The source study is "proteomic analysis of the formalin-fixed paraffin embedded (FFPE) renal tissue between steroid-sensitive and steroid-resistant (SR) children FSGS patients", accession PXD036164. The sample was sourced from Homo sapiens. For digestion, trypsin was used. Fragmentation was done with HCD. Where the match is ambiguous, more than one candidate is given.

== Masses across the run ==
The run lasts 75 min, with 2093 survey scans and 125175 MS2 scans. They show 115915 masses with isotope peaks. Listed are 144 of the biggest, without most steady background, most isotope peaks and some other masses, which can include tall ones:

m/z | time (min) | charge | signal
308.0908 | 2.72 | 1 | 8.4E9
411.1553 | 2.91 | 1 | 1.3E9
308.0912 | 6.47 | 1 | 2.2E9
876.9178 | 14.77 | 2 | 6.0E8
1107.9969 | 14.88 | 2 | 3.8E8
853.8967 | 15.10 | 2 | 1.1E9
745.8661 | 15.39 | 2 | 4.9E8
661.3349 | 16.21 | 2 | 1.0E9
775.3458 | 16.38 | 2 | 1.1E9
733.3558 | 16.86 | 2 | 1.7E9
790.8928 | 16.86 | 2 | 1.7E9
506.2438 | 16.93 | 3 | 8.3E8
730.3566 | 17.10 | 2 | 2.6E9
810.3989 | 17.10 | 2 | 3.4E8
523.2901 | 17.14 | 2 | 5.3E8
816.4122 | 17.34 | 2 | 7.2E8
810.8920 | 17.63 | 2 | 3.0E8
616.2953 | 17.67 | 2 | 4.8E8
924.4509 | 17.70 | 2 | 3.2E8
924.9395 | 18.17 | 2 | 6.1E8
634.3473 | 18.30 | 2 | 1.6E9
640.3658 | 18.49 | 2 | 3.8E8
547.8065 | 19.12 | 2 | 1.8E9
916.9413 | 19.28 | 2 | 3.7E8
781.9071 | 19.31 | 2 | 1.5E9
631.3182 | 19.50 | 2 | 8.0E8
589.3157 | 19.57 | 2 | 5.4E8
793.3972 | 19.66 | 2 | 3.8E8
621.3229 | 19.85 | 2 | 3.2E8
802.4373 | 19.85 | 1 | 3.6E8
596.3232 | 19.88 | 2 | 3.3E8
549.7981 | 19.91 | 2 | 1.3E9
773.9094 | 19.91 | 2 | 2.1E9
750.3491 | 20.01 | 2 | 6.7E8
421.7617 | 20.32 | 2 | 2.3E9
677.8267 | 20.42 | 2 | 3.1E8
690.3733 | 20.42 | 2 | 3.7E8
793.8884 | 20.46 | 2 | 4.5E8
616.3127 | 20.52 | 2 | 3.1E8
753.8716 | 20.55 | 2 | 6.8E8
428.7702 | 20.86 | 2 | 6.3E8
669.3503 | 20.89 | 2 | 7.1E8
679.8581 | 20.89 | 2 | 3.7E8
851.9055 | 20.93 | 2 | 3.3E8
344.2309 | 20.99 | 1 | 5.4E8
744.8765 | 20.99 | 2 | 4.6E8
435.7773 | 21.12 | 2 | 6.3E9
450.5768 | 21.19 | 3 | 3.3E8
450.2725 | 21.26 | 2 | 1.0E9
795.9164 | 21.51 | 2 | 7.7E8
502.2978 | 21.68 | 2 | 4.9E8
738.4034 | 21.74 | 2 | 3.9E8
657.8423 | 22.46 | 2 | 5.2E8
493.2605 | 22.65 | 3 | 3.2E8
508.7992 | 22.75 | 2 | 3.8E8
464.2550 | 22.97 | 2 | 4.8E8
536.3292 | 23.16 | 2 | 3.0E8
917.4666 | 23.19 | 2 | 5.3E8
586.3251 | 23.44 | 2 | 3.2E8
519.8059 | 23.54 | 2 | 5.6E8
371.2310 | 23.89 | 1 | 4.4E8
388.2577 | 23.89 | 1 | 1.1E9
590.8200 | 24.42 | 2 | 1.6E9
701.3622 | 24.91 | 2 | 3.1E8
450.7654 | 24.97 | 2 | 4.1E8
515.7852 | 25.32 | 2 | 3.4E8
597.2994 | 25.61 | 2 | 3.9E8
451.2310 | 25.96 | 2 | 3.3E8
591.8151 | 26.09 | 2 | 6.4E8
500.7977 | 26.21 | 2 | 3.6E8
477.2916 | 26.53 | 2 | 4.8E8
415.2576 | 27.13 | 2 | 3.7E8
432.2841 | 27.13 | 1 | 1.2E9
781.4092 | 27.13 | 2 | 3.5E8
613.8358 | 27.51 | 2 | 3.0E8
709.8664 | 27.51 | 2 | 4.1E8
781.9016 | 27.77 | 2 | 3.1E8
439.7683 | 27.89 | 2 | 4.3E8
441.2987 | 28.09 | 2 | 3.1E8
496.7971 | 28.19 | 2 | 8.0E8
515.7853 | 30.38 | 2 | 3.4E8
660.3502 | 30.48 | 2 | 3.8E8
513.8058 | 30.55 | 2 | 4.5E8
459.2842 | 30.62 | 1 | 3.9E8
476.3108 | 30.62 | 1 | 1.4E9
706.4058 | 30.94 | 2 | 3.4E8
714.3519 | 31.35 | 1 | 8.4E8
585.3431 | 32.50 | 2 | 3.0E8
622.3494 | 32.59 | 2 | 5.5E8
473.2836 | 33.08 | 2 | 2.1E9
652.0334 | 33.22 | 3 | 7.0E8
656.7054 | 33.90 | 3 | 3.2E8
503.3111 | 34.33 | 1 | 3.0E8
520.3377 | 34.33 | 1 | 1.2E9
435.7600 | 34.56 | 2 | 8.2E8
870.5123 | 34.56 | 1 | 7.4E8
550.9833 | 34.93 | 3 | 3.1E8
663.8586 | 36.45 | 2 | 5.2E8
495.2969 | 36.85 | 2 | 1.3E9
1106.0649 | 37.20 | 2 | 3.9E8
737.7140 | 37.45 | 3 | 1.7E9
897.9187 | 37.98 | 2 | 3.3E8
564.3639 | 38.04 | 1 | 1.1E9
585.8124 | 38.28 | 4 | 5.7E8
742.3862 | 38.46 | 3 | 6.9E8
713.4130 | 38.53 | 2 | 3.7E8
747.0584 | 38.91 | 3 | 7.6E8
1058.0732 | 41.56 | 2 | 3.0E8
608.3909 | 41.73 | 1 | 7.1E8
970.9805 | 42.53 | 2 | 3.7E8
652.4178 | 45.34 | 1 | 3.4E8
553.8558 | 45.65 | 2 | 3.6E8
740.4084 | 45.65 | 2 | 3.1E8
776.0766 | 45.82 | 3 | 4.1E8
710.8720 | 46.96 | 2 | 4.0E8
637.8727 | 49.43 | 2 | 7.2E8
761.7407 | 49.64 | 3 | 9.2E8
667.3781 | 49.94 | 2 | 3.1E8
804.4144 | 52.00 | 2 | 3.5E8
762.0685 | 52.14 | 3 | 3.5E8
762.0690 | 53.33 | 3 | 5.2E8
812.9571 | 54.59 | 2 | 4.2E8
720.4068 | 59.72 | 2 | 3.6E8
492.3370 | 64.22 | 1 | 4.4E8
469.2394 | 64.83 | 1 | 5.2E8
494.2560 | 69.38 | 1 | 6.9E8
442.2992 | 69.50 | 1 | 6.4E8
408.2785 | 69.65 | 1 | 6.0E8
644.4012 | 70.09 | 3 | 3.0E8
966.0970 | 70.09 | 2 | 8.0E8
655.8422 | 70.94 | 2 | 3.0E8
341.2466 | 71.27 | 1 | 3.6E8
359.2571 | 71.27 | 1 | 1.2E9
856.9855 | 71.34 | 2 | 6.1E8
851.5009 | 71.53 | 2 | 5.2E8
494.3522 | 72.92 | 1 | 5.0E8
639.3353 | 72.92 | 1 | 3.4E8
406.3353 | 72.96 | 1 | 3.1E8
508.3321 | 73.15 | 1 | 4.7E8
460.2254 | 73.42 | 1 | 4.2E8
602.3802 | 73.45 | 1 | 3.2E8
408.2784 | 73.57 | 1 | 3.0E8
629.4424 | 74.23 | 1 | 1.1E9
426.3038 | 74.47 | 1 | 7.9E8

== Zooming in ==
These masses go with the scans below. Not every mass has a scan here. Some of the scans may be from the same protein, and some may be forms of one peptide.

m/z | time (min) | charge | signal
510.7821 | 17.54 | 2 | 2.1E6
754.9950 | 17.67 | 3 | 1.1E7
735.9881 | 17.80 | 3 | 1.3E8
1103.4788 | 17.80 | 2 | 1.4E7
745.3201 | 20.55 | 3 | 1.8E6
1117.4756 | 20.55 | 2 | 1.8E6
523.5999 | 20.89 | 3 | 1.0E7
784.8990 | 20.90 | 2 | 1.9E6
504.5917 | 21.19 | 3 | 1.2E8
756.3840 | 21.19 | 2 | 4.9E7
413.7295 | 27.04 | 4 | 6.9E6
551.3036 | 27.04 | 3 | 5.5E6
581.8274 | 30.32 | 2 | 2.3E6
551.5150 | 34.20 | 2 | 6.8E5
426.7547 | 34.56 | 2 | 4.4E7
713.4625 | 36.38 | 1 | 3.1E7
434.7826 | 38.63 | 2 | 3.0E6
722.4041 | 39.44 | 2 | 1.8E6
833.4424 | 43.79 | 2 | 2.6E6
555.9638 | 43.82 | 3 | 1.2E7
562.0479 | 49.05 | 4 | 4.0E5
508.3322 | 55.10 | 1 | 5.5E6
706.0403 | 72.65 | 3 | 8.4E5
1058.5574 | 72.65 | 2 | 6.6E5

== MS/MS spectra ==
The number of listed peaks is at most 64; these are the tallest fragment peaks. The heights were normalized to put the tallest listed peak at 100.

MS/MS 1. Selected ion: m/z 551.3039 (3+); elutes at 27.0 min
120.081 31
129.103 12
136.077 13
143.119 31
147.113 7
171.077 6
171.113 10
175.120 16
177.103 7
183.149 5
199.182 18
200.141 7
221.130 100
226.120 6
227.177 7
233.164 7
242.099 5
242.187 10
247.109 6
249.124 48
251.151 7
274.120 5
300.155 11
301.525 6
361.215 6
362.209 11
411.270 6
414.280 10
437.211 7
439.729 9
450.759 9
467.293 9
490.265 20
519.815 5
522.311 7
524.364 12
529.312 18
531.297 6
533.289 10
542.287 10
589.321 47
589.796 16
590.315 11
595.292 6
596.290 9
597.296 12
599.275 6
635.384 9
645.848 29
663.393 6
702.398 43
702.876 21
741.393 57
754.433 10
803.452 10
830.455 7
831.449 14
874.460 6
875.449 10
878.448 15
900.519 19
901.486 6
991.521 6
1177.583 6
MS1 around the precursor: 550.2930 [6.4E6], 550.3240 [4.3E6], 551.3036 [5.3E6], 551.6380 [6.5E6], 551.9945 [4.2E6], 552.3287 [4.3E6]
ID: TFIIGELHPDDR[Methyl]PK
Est. probability: 0.40
Also possible: TFIIGELHPDD[Methyl]RPK - 0.35; TFIIGELHPDDRPK[Methyl] - 0.15
Too few site-determining ions to place the modification firmly.
Peak annotations, taking the likeliest candidate:
| m/z | ion |
|---|---|
| 120.081 | immonium F |
| 129.103 | y(1)-18 |
| 143.119 | internal IG-28 |
| 147.113 | y(1) |
| 171.113 | internal IG |
| 199.182 | internal II-28 |
| 221.130 | a(2) |
| 227.177 | internal II |
| 249.124 | b(2) |
| 251.151 | internal LH |
| 300.155 | internal IGE |
| 362.209 | b(3) |
| 414.280 | y(3) |
| 439.729 | y(7)^2 |
| 529.312 | y(4) |
| 645.848 | y(11)^2 |
| 702.398 | y(12)^2 |
| 741.393 | y(6) |
| 878.448 | y(7) |
| 991.521 | y(8) |
| 1177.583 | y(10) |

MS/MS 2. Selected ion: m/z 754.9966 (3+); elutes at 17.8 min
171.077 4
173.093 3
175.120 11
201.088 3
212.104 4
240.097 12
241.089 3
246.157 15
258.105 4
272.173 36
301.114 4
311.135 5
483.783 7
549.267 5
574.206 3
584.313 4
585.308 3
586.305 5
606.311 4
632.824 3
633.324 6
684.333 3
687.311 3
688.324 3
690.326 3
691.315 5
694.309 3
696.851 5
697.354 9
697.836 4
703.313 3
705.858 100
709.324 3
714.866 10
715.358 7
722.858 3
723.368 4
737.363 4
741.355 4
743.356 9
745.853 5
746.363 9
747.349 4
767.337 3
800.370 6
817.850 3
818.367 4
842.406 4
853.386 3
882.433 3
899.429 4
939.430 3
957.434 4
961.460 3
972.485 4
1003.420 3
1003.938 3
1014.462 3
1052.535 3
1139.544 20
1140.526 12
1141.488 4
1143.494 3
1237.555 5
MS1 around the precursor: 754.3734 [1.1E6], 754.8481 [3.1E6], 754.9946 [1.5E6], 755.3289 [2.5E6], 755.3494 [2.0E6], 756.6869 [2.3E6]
ID: unassigned

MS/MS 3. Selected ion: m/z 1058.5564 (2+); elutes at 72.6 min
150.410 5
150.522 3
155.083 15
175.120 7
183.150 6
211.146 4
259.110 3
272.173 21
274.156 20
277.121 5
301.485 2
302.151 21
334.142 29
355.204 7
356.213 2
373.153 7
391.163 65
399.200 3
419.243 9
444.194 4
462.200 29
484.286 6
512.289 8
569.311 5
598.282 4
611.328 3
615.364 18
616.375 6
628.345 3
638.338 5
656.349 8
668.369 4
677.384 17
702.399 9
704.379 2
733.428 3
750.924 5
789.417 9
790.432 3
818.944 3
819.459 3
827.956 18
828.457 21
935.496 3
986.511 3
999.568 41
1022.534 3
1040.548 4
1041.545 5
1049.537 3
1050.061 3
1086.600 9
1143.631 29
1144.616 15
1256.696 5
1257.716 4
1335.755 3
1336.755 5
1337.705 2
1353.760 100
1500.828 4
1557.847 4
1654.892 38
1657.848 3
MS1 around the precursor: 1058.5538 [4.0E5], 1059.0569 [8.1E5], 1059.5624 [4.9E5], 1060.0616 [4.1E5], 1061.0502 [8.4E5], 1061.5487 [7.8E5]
ID: [Formyl]-TFGGAPGFPLGSPLSSPVFPR
Est. probability: 0.90
Also possible: none in contention
Peak annotations:
| m/z | ion |
|---|---|
| 155.083 | internal PG |
| 175.120 | y(1) |
| 183.150 | internal PL-28 |
| 211.146 | internal PL |
| 259.110 | b(2)-18 |
| 272.173 | y(2) |
| 277.121 | b(2) |
| 302.151 | internal PGF |
| 334.142 | b(3) |
| 373.153 | b(4)-18 |
| 391.163 | b(4) |
| 419.243 | y(3) |
| 444.194 | b(5)-18 |
| 462.200 | b(5) |
| 512.289 | internal PGFPL |
| 569.311 | internal PGFPLG |
| 615.364 | y(5) |
| 677.384 | y(13)^2 |
| 702.399 | y(6) |
| 750.924 | y(14)^2 |
| 818.944 | y(16)-18^2 |
| 827.956 | y(16)^2 |
| 828.457 | y(16)^2 13C |
| 999.568 | y(9) |
| 1049.537 | parent-18^2 |
| 1086.600 | y(10) |
| 1143.631 | y(11) |
| 1256.696 | y(12) |
| 1335.755 | y(13)-18 |
| 1336.755 | y(13)-18 13C |
| 1353.760 | y(13) |
| 1500.828 | y(14) |
| 1557.847 | y(15) |
| 1654.892 | y(16) |

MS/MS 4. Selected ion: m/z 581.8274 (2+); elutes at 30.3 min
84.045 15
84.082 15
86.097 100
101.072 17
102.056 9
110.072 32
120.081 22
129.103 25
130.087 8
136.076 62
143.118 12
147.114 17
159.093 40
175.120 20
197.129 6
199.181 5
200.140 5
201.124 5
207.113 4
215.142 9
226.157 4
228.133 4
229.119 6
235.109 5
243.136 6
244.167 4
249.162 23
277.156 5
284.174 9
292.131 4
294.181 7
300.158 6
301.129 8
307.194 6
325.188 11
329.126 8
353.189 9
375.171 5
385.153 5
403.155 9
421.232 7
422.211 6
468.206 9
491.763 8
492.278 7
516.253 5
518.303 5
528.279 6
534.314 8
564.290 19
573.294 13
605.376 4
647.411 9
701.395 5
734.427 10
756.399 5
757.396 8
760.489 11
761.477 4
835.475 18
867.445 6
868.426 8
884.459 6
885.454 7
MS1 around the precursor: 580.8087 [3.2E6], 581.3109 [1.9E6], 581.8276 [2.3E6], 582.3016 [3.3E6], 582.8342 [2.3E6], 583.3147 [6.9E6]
ID: [Formyl]-STWLILHHK
Est. probability: 0.70
Also possible: none in contention
Peak annotations:
| m/z | ion |
|---|---|
| 84.082 | immonium K-17 |
| 86.097 | immonium L/I |
| 110.072 | immonium H |
| 129.103 | y(1)-18 |
| 130.087 | y(1)-17 |
| 147.114 | y(1) |
| 159.093 | immonium W |
| 284.174 | y(2) |
| 375.171 | a(3) |
| 385.153 | b(3)-18 |
| 403.155 | b(3) |
| 421.232 | y(3) |
| 516.253 | b(4) |
| 534.314 | y(4) |
| 647.411 | y(5) |
| 760.489 | y(6) |

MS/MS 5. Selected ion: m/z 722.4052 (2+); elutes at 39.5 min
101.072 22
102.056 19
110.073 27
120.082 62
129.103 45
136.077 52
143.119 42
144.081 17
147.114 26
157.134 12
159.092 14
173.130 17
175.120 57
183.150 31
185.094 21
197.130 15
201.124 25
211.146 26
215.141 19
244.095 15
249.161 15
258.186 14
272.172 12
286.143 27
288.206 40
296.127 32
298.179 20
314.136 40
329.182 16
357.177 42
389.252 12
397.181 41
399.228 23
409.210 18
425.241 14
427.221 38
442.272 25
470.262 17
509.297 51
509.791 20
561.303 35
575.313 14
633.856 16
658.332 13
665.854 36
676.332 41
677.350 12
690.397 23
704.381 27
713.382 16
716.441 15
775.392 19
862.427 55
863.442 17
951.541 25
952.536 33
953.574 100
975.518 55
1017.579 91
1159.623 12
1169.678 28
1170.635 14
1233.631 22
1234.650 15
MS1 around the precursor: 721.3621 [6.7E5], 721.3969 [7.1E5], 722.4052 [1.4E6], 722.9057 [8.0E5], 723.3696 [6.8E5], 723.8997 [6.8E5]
ID: LPSEPGM[Oxidation]TLLTIR
Est. probability: 0.99
Also possible: none in contention
Peak annotations:
| m/z | ion |
|---|---|
| 102.056 | immonium E |
| 175.120 | y(1) |
| 183.150 | a(2) |
| 211.146 | b(2) |
| 288.206 | y(2) |
| 296.127 | internal PSE-18 |
| 298.179 | b(3) |
| 314.136 | internal PSE |
| 389.252 | y(3) |
| 399.228 | a(4) |
| 409.210 | b(4)-18 |
| 427.221 | b(4) |
| 509.297 | y(9)^2 |
| 633.856 | y(12)-64^2 |
| 665.854 | y(12)^2 |
| 713.382 | parent-18^2 |
| 1017.579 | y(9) |

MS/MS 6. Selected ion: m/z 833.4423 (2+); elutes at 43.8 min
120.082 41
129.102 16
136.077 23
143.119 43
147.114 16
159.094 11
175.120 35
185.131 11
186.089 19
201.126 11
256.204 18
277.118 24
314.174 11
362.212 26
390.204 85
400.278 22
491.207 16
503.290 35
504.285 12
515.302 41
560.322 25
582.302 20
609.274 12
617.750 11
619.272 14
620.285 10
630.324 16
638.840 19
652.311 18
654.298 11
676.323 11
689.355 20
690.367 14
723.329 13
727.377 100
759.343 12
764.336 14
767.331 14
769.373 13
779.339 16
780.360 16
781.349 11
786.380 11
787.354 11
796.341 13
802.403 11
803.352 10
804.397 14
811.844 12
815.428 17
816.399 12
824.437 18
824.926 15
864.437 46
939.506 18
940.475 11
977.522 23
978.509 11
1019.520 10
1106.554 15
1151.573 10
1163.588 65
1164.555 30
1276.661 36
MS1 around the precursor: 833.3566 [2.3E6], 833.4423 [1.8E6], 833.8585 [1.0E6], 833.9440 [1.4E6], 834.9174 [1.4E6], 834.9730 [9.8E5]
ID: [Formyl]-TFIIGELHPDDRPK
Est. probability: 0.90
Also possible: none in contention
Peak annotations:
| m/z | ion |
|---|---|
| 120.082 | immonium F |
| 129.102 | y(1)-18 |
| 147.114 | y(1) |
| 277.118 | b(2) |
| 362.212 | a(3) |
| 390.204 | b(3) |
| 503.290 | b(4) |
| 515.302 | y(4) |
| 582.302 | y(10)^2 |
| 630.324 | y(5) |
| 638.840 | y(11)^2 |
| 689.355 | b(6) |
| 727.377 | y(6) |
| 824.437 | parent-18^2 |
| 824.926 | parent-17^2 |
| 864.437 | y(7) |
| 939.506 | b(8) |
| 977.522 | y(8) |
| 1106.554 | y(9) |
| 1151.573 | b(10) |
| 1163.588 | y(10) |
| 1276.661 | y(11) |

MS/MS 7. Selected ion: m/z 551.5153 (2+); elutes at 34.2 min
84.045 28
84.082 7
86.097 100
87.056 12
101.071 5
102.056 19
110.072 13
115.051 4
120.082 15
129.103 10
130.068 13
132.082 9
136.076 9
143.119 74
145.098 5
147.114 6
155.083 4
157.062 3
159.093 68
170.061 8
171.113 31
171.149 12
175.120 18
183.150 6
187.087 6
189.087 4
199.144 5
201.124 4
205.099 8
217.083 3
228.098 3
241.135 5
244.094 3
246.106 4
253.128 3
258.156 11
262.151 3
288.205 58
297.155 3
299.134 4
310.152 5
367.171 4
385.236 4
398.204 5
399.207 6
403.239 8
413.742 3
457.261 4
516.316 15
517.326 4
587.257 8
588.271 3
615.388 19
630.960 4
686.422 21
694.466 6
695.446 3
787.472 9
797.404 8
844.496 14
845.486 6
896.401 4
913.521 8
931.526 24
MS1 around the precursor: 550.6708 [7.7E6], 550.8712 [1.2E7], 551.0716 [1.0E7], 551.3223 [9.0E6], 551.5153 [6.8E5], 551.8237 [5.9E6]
ID: none found

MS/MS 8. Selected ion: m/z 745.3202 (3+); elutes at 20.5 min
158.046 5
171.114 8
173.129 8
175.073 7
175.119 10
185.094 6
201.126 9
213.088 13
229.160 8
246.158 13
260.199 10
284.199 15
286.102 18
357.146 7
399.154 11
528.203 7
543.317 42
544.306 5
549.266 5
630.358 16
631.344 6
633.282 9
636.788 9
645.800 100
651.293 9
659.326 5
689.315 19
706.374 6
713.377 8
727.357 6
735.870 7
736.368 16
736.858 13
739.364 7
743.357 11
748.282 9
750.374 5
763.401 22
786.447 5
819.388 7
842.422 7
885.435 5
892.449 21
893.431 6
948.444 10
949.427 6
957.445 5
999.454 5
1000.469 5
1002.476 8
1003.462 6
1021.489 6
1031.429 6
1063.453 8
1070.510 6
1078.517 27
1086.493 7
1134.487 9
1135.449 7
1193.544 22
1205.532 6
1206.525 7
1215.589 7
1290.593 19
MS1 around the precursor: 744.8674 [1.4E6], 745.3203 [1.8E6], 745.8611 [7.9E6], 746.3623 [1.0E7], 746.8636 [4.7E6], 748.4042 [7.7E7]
ID: [Formyl]-EQAGGDATENFEDVGHSTDAR
Est. probability: 0.40
Also possible: none in contention
Peak annotations:
| m/z | ion |
|---|---|
| 158.046 | b(1) |
| 175.119 | y(1) |
| 246.158 | y(2) |
| 286.102 | b(2) |
| 357.146 | b(3) |
| 549.266 | y(5) |
| 743.357 | y(7) |
| 842.422 | y(8) |
| 957.445 | y(9) |
| 1086.493 | y(10) |

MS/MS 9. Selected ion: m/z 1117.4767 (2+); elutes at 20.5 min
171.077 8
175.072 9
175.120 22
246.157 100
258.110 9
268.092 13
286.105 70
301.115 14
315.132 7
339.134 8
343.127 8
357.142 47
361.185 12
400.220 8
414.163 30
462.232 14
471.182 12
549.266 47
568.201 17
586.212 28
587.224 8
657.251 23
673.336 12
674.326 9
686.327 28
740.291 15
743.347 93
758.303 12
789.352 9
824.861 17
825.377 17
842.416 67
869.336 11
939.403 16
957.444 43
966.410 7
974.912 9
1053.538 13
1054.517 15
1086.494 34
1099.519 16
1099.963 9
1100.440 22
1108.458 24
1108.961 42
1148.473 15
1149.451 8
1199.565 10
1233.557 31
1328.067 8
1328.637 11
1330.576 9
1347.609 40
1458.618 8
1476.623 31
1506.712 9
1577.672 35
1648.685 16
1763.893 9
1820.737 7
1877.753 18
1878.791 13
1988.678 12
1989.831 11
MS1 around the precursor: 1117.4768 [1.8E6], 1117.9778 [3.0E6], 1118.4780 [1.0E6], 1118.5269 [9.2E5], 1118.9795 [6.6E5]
ID: [Formyl]-EQAGGDATENFEDVGHSTDAR
Est. probability: 0.90
Also possible: none in contention
Peak annotations:
| m/z | ion |
|---|---|
| 175.120 | y(1) |
| 246.157 | y(2) |
| 258.110 | a(2) |
| 268.092 | b(2)-18 |
| 286.105 | b(2) |
| 301.115 | internal AGGD |
| 339.134 | b(3)-18 |
| 357.142 | b(3) |
| 361.185 | y(3) |
| 414.163 | b(4) |
| 462.232 | y(4) |
| 471.182 | b(5) |
| 549.266 | y(5) |
| 568.201 | b(6)-18 |
| 586.212 | b(6) |
| 657.251 | b(7) |
| 686.327 | y(6) |
| 740.291 | b(8)-18 |
| 743.347 | y(7) |
| 758.303 | b(8) |
| 789.352 | y(14)^2 |
| 824.861 | y(15)^2 |
| 825.377 | y(8)-17 |
| 842.416 | y(8) |
| 869.336 | b(9)-18 |
| 939.403 | y(18)^2 |
| 957.444 | y(9) |
| 966.410 | y(19)-17^2 |
| 974.912 | y(19)^2 |
| 1086.494 | y(10) |
| 1108.458 | parent-18^2 |
| 1108.961 | parent-17^2 |
| 1233.557 | y(11) |
| 1330.576 | y(12)-17 |
| 1347.609 | y(12) |
| 1458.618 | y(13)-18 |
| 1476.623 | y(13) |
| 1577.672 | y(14) |

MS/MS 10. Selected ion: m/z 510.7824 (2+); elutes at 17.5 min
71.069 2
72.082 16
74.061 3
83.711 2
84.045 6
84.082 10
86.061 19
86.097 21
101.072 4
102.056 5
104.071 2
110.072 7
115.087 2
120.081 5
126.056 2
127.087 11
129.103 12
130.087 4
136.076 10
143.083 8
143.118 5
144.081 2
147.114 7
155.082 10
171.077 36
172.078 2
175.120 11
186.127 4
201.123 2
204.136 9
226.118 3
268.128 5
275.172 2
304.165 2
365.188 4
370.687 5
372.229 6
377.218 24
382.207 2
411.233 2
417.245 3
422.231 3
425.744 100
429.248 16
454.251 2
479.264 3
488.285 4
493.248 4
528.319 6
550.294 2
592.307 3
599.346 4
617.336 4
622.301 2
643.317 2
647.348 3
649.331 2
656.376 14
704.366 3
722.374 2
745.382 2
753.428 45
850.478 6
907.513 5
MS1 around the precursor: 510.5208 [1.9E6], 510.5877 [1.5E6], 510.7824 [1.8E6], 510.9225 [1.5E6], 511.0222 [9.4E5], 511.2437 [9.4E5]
ID: EAAKKQAM[Oxidation]K
Est. probability: 0.80
Also possible: none in contention
Peak annotations:
| m/z | ion |
|---|---|
| 84.045 | immonium E-18 |
| 84.082 | immonium K-17 |
| 101.072 | immonium Q |
| 102.056 | a(1) |
| 129.103 | y(1)-18 |
| 130.087 | y(1)-17 |
| 147.114 | y(1) |
| 365.188 | y(3) |
| 429.248 | y(4)-64 |
| 493.248 | y(4) |
| 528.319 | b(5) |
| 656.376 | b(6) |

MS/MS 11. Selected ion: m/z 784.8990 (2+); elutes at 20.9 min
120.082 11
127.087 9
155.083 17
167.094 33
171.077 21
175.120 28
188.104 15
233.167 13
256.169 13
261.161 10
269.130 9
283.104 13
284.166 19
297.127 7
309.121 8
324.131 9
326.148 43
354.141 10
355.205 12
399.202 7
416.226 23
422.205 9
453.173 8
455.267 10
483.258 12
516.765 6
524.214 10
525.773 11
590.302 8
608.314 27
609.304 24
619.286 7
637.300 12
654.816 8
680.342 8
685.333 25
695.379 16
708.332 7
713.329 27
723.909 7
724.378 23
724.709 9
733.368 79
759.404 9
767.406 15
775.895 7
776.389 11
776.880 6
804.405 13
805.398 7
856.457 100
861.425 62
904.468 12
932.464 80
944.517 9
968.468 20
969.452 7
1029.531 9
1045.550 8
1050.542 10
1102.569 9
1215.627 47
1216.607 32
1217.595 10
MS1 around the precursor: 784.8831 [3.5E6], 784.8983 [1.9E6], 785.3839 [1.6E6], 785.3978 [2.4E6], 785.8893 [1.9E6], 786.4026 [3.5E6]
ID: FLEEH[Carbamidomethyl]PGGEEVLR
Est. probability: 0.90
Also possible: none in contention
Peak annotations:
| m/z | ion |
|---|---|
| 120.082 | immonium F |
| 175.120 | y(1) |
| 233.167 | a(2) |
| 261.161 | b(2) |
| 453.173 | internal EEH[Carbamidomethyl] |
| 516.765 | y(9)-18^2 |
| 525.773 | y(9)^2 |
| 654.816 | y(11)^2 |
| 685.333 | a(5) |
| 713.329 | b(5) |
| 759.404 | y(7) |
| 775.895 | parent-18^2 |
| 856.457 | y(8) |
| 1050.542 | y(9) |

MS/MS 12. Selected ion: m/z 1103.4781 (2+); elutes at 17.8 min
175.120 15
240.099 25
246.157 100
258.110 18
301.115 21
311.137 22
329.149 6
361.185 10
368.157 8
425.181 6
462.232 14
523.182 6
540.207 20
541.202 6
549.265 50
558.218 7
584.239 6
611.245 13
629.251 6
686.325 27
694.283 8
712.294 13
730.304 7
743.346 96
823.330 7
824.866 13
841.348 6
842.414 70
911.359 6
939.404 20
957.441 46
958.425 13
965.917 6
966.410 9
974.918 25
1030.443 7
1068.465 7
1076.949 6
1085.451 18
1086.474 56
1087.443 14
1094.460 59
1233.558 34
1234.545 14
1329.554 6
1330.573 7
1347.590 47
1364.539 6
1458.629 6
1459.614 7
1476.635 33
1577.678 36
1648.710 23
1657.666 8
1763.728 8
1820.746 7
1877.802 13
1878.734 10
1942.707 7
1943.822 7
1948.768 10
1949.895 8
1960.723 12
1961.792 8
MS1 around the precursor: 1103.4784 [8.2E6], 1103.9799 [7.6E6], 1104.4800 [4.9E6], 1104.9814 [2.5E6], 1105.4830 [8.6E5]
Relative to scan 9, the neutral mass is about 28.00 Da lighter. Shared peaks include scan 9's y(10), y(11), y(12), y(13), y(14), y(15)^2, y(18)^2 and y(19)^2. Moved by the same mass: scan 9's b(2) to 258.110, b(3) to 329.149, b(6) to 558.218, b(7) to 629.251, b(8) to 730.304.
ID: EQAGGDATENFEDVGHSTDAR
Est. probability: 0.99
Also possible: none in contention
Peak annotations:
| m/z | ion |
|---|---|
| 175.120 | y(1) |
| 240.099 | b(2)-18 |
| 246.157 | y(2) |
| 258.110 | b(2) |
| 301.115 | internal AGGD |
| 311.137 | b(3)-18 |
| 329.149 | b(3) |
| 361.185 | y(3) |
| 368.157 | b(4)-18 |
| 425.181 | b(5)-18 |
| 462.232 | y(4) |
| 540.207 | b(6)-18 |
| 549.265 | y(5) |
| 558.218 | b(6) |
| 611.245 | b(7)-18 |
| 629.251 | b(7) |
| 686.325 | y(6) |
| 712.294 | b(8)-18 |
| 730.304 | b(8) |
| 743.346 | y(7) |
| 824.866 | y(15)^2 |
| 841.348 | b(9)-18 |
| 842.414 | y(8) |
| 939.404 | y(18)^2 |
| 957.441 | y(9) |
| 965.917 | y(19)-18^2 |
| 966.410 | y(19)-17^2 |
| 974.918 | y(19)^2 |
| 1030.443 | y(20)-17^2 |
| 1068.465 | y(10)-18 |
| 1086.474 | y(10) |
| 1094.460 | parent-18^2 |
| 1233.558 | y(11) |
| 1330.573 | y(12)-17 |
| 1347.590 | y(12) |
| 1364.539 | b(13) |
| 1458.629 | y(13)-18 |
| 1459.614 | y(13)-17 |
| 1476.635 | y(13) |
| 1577.678 | y(14) |
| 1648.710 | y(15) |
| 1657.666 | b(16) |
| 1763.728 | y(16) |
| 1820.746 | y(17) |
| 1877.802 | y(18) |

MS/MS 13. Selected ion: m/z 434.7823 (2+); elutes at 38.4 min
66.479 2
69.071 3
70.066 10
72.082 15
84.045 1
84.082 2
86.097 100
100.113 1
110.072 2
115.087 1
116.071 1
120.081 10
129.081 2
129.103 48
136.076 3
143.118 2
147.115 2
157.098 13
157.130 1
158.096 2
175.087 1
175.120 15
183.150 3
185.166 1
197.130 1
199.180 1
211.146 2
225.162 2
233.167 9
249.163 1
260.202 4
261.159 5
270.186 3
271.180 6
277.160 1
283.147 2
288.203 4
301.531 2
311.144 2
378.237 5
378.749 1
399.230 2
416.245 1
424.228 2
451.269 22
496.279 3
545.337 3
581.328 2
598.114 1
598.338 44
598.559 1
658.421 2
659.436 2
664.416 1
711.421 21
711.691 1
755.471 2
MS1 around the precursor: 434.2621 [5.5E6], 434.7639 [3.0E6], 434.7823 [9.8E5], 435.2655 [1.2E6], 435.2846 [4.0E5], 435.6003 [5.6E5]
ID: K[Formyl]LEPILK
Est. probability: 0.35
Also possible: IPLGLDLK - 0.20
Peak annotations, taking the likeliest candidate:
| m/z | ion |
|---|---|
| 70.066 | immonium P |
| 84.045 | immonium E-18 |
| 84.082 | immonium K-17 |
| 86.097 | immonium L/I |
| 129.103 | a(1) |
| 147.115 | y(1) |
| 183.150 | internal PI-28 |
| 211.146 | internal PI |
| 260.202 | y(2) |
| 270.186 | b(2) |
| 399.230 | b(3) |
| 496.279 | b(4) |

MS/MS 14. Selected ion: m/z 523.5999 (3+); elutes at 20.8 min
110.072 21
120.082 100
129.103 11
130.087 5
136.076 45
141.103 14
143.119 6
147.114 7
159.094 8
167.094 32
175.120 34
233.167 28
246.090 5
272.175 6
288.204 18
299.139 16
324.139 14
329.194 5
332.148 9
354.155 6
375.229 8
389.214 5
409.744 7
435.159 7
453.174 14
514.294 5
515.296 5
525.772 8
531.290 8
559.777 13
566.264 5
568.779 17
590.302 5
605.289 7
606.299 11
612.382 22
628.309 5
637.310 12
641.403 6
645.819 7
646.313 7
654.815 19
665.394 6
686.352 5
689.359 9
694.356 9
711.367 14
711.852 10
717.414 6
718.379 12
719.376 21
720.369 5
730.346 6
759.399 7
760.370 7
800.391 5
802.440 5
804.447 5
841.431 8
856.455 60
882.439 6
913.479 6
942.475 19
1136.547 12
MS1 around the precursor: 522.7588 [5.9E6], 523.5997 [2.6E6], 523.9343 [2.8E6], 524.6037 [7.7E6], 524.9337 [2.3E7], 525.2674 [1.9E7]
Same neutral mass as scan 11, at another charge and at about the same time. Recurring here: that scan's y(1), y(7), y(8), y(9)^2 and y(11)^2.
ID: FLEEH[Carbamidomethyl]PGGEEVLR
Est. probability: 0.70
Also possible: none in contention
Peak annotations:
| m/z | ion |
|---|---|
| 110.072 | immonium H |
| 120.082 | immonium F |
| 175.120 | y(1) |
| 233.167 | a(2) |
| 288.204 | y(2) |
| 453.174 | internal EEH[Carbamidomethyl] |
| 525.772 | y(9)^2 |
| 566.264 | internal LEEH[Carbamidomethyl] |
| 654.815 | y(11)^2 |
| 759.399 | y(7) |
| 856.455 | y(8) |

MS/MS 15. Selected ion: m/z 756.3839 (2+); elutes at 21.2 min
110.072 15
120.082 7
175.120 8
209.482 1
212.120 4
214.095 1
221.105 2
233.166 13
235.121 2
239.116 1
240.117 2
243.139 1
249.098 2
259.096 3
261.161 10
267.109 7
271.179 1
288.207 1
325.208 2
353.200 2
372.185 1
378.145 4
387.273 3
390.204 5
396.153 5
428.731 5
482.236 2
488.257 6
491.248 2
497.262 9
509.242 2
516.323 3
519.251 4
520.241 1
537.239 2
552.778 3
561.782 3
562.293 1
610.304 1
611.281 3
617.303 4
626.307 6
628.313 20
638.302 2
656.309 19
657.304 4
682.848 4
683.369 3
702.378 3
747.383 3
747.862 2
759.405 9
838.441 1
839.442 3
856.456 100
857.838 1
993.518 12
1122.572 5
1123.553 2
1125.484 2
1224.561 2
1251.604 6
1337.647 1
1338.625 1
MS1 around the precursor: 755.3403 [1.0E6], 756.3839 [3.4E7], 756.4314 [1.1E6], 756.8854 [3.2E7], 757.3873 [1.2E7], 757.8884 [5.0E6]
Against scan 11, the neutral mass is about 57.03 Da lighter. Recurring here: scan 11's b(2), y(1), y(7) and y(8). Shifted by that mass, divided by the ion's charge: that scan's b(5) to 656.309, y(9) to 993.518, y(9)^2 to 497.262, y(11)^2 to 626.307.
ID: FLEEHPGGEEVLR
Est. probability: 0.99
Also possible: none in contention
Peak annotations:
| m/z | ion |
|---|---|
| 110.072 | immonium H |
| 120.082 | immonium F |
| 175.120 | y(1) |
| 233.166 | a(2) |
| 235.121 | internal HP |
| 239.116 | internal EH-28 |
| 249.098 | internal EH-18 |
| 259.096 | internal EE |
| 261.161 | b(2) |
| 267.109 | internal EH |
| 271.179 | y(2)-17 |
| 288.207 | y(2) |
| 378.145 | internal EEH-18 |
| 387.273 | y(3) |
| 390.204 | b(3) |
| 396.153 | internal EEH |
| 428.731 | y(8)^2 |
| 488.257 | y(9)-18^2 |
| 497.262 | y(9)^2 |
| 509.242 | internal LEEH |
| 516.323 | y(4) |
| 519.251 | b(4) |
| 552.778 | y(10)-18^2 |
| 561.782 | y(10)^2 |
| 617.303 | y(11)-18^2 |
| 626.307 | y(11)^2 |
| 628.313 | a(5) |
| 638.302 | b(5)-18 |
| 656.309 | b(5) |
| 682.848 | y(12)^2 |
| 702.378 | y(6) |
| 747.383 | parent-18^2 |
| 747.862 | parent-17^2 |
| 759.405 | y(7) |
| 838.441 | y(8)-18 |
| 856.456 | y(8) |
| 993.518 | y(9) |
| 1122.572 | y(10) |
| 1125.484 | b(10) |
| 1224.561 | b(11) |
| 1251.604 | y(11) |
| 1337.647 | b(12) |

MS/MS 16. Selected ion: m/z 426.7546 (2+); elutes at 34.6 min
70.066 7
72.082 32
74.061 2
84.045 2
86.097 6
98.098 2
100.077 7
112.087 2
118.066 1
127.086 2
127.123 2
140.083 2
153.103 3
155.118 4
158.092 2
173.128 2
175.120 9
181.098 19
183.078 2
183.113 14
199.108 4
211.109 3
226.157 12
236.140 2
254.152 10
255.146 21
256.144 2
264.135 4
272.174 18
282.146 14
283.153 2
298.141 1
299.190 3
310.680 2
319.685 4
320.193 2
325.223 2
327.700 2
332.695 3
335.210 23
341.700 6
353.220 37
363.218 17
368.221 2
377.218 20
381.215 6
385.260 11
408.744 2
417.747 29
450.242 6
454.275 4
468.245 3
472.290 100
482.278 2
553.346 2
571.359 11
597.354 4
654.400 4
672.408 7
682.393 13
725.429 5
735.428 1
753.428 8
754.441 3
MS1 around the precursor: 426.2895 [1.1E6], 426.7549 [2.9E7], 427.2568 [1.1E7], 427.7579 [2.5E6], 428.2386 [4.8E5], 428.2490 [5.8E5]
ID: TPTLAPPR
Est. probability: 0.90
Also possible: none in contention
Peak annotations:
| m/z | ion |
|---|---|
| 70.066 | immonium P |
| 74.061 | a(1) |
| 86.097 | immonium L/I |
| 112.087 | immonium R-17 |
| 158.092 | y(1)-17 |
| 175.120 | y(1) |
| 181.098 | b(2)-18 |
| 199.108 | b(2) |
| 255.146 | y(2)-17 |
| 272.174 | y(2) |
| 282.146 | b(3)-18 |
| 327.700 | y(6)^2 |
| 417.747 | parent-18^2 |
| 553.346 | y(5) |
| 654.400 | y(6) |

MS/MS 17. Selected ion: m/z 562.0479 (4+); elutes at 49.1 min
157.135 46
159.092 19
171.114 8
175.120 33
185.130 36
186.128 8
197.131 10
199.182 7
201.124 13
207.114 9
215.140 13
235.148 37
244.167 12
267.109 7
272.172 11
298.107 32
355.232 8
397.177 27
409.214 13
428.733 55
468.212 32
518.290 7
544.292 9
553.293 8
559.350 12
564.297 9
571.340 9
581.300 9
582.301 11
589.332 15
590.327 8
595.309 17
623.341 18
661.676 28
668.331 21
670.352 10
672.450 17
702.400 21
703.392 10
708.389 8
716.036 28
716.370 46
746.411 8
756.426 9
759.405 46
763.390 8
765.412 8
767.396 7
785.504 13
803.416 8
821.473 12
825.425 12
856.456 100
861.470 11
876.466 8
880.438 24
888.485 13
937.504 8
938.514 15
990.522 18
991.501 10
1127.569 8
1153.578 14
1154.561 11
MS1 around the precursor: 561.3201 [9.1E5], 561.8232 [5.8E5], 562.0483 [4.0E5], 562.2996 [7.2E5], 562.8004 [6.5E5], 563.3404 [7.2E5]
ID: VYDLTKFLEE[Methyl]HPGGEEVLR
Est. probability: 0.15
Also possible: VYDLTKFLE[Methyl]EHPGGEEVLR - 0.15
Too few site-determining ions to place the modification firmly.
Peak annotations, taking the likeliest candidate:
| m/z | ion |
|---|---|
| 175.120 | y(1) |
| 235.148 | a(2) |
| 428.733 | y(8)^2 |
| 623.341 | y(16)^3 |
| 661.676 | y(17)^3 |
| 716.036 | y(18)^3 |
| 716.370 | y(18)^3 13C |
| 759.405 | y(7) |
| 763.390 | y(13)^2 |
| 856.456 | y(8) |

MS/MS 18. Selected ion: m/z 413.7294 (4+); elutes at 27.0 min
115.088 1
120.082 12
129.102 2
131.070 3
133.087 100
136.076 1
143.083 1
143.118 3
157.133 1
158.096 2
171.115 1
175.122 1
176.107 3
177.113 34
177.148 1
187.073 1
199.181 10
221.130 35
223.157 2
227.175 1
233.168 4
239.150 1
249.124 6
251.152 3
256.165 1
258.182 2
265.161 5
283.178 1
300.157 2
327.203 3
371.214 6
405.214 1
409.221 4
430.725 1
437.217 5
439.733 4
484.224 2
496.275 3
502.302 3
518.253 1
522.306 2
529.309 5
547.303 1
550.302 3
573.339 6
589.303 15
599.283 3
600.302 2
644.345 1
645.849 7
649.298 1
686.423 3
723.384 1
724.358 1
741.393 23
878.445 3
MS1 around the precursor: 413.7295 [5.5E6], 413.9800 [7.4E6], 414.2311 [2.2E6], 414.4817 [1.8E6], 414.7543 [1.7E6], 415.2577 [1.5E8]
ID: no confident match

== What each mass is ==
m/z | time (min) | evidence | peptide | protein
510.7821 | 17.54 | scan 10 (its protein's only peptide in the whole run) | EAAKKQAM[Oxidation]K (uncertain) | NSRP1, if the peptide is right (rests on one peptide)
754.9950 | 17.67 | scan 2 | unknown | -
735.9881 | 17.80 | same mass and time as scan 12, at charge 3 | EQAGGDATENFEDVGHSTDAR | CYB5A
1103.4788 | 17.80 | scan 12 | EQAGGDATENFEDVGHSTDAR | CYB5A
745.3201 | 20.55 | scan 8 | [Formyl]-EQAGGDATENFEDVGHSTDAR (only a guess) | CYB5A, if the peptide is right
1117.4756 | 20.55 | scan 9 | [Formyl]-EQAGGDATENFEDVGHSTDAR | CYB5A
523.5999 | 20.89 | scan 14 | FLEEH[Carbamidomethyl]PGGEEVLR (uncertain) | CYB5A, if the peptide is right
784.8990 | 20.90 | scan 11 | FLEEH[Carbamidomethyl]PGGEEVLR | CYB5A
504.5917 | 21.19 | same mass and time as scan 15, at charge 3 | FLEEHPGGEEVLR | CYB5A
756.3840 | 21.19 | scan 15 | FLEEHPGGEEVLR | CYB5A
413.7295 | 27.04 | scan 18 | unknown | -
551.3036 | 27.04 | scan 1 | TFIIGELHPDDR[Methyl]PK (site uncertain) | CYB5A
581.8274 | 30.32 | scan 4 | [Formyl]-STWLILHHK (uncertain) | CYB5A, if the peptide is right
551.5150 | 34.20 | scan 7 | unknown | -
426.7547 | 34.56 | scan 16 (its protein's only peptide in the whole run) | TPTLAPPR | COL20A1 (rests on one peptide)
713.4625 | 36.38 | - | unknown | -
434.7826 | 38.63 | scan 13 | K[Formyl]LEPILK (only a guess) | AIDA, if the peptide is right
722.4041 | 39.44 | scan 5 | LPSEPGM[Oxidation]TLLTIR | AIDA
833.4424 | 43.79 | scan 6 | [Formyl]-TFIIGELHPDDRPK | CYB5A
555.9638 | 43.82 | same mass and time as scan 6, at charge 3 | [Formyl]-TFIIGELHPDDRPK | CYB5A
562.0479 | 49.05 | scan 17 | VYDLTKFLEE[Methyl]HPGGEEVLR (only a guess) | CYB5A, if the peptide is right
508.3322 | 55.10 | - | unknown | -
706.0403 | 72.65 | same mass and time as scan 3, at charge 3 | [Formyl]-TFGGAPGFPLGSPLSSPVFPR | DES
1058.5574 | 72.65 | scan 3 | [Formyl]-TFGGAPGFPLGSPLSSPVFPR | DES

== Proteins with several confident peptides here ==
- Scans 1, 6, 9, 11, 12 and 15: 3 peptides of Cytochrome b5 (CYB5A, P00167). These scans cover residues 40-73 and 78-91 of its 134 residues. Scans 4, 8, 14 and 17 may belong here too.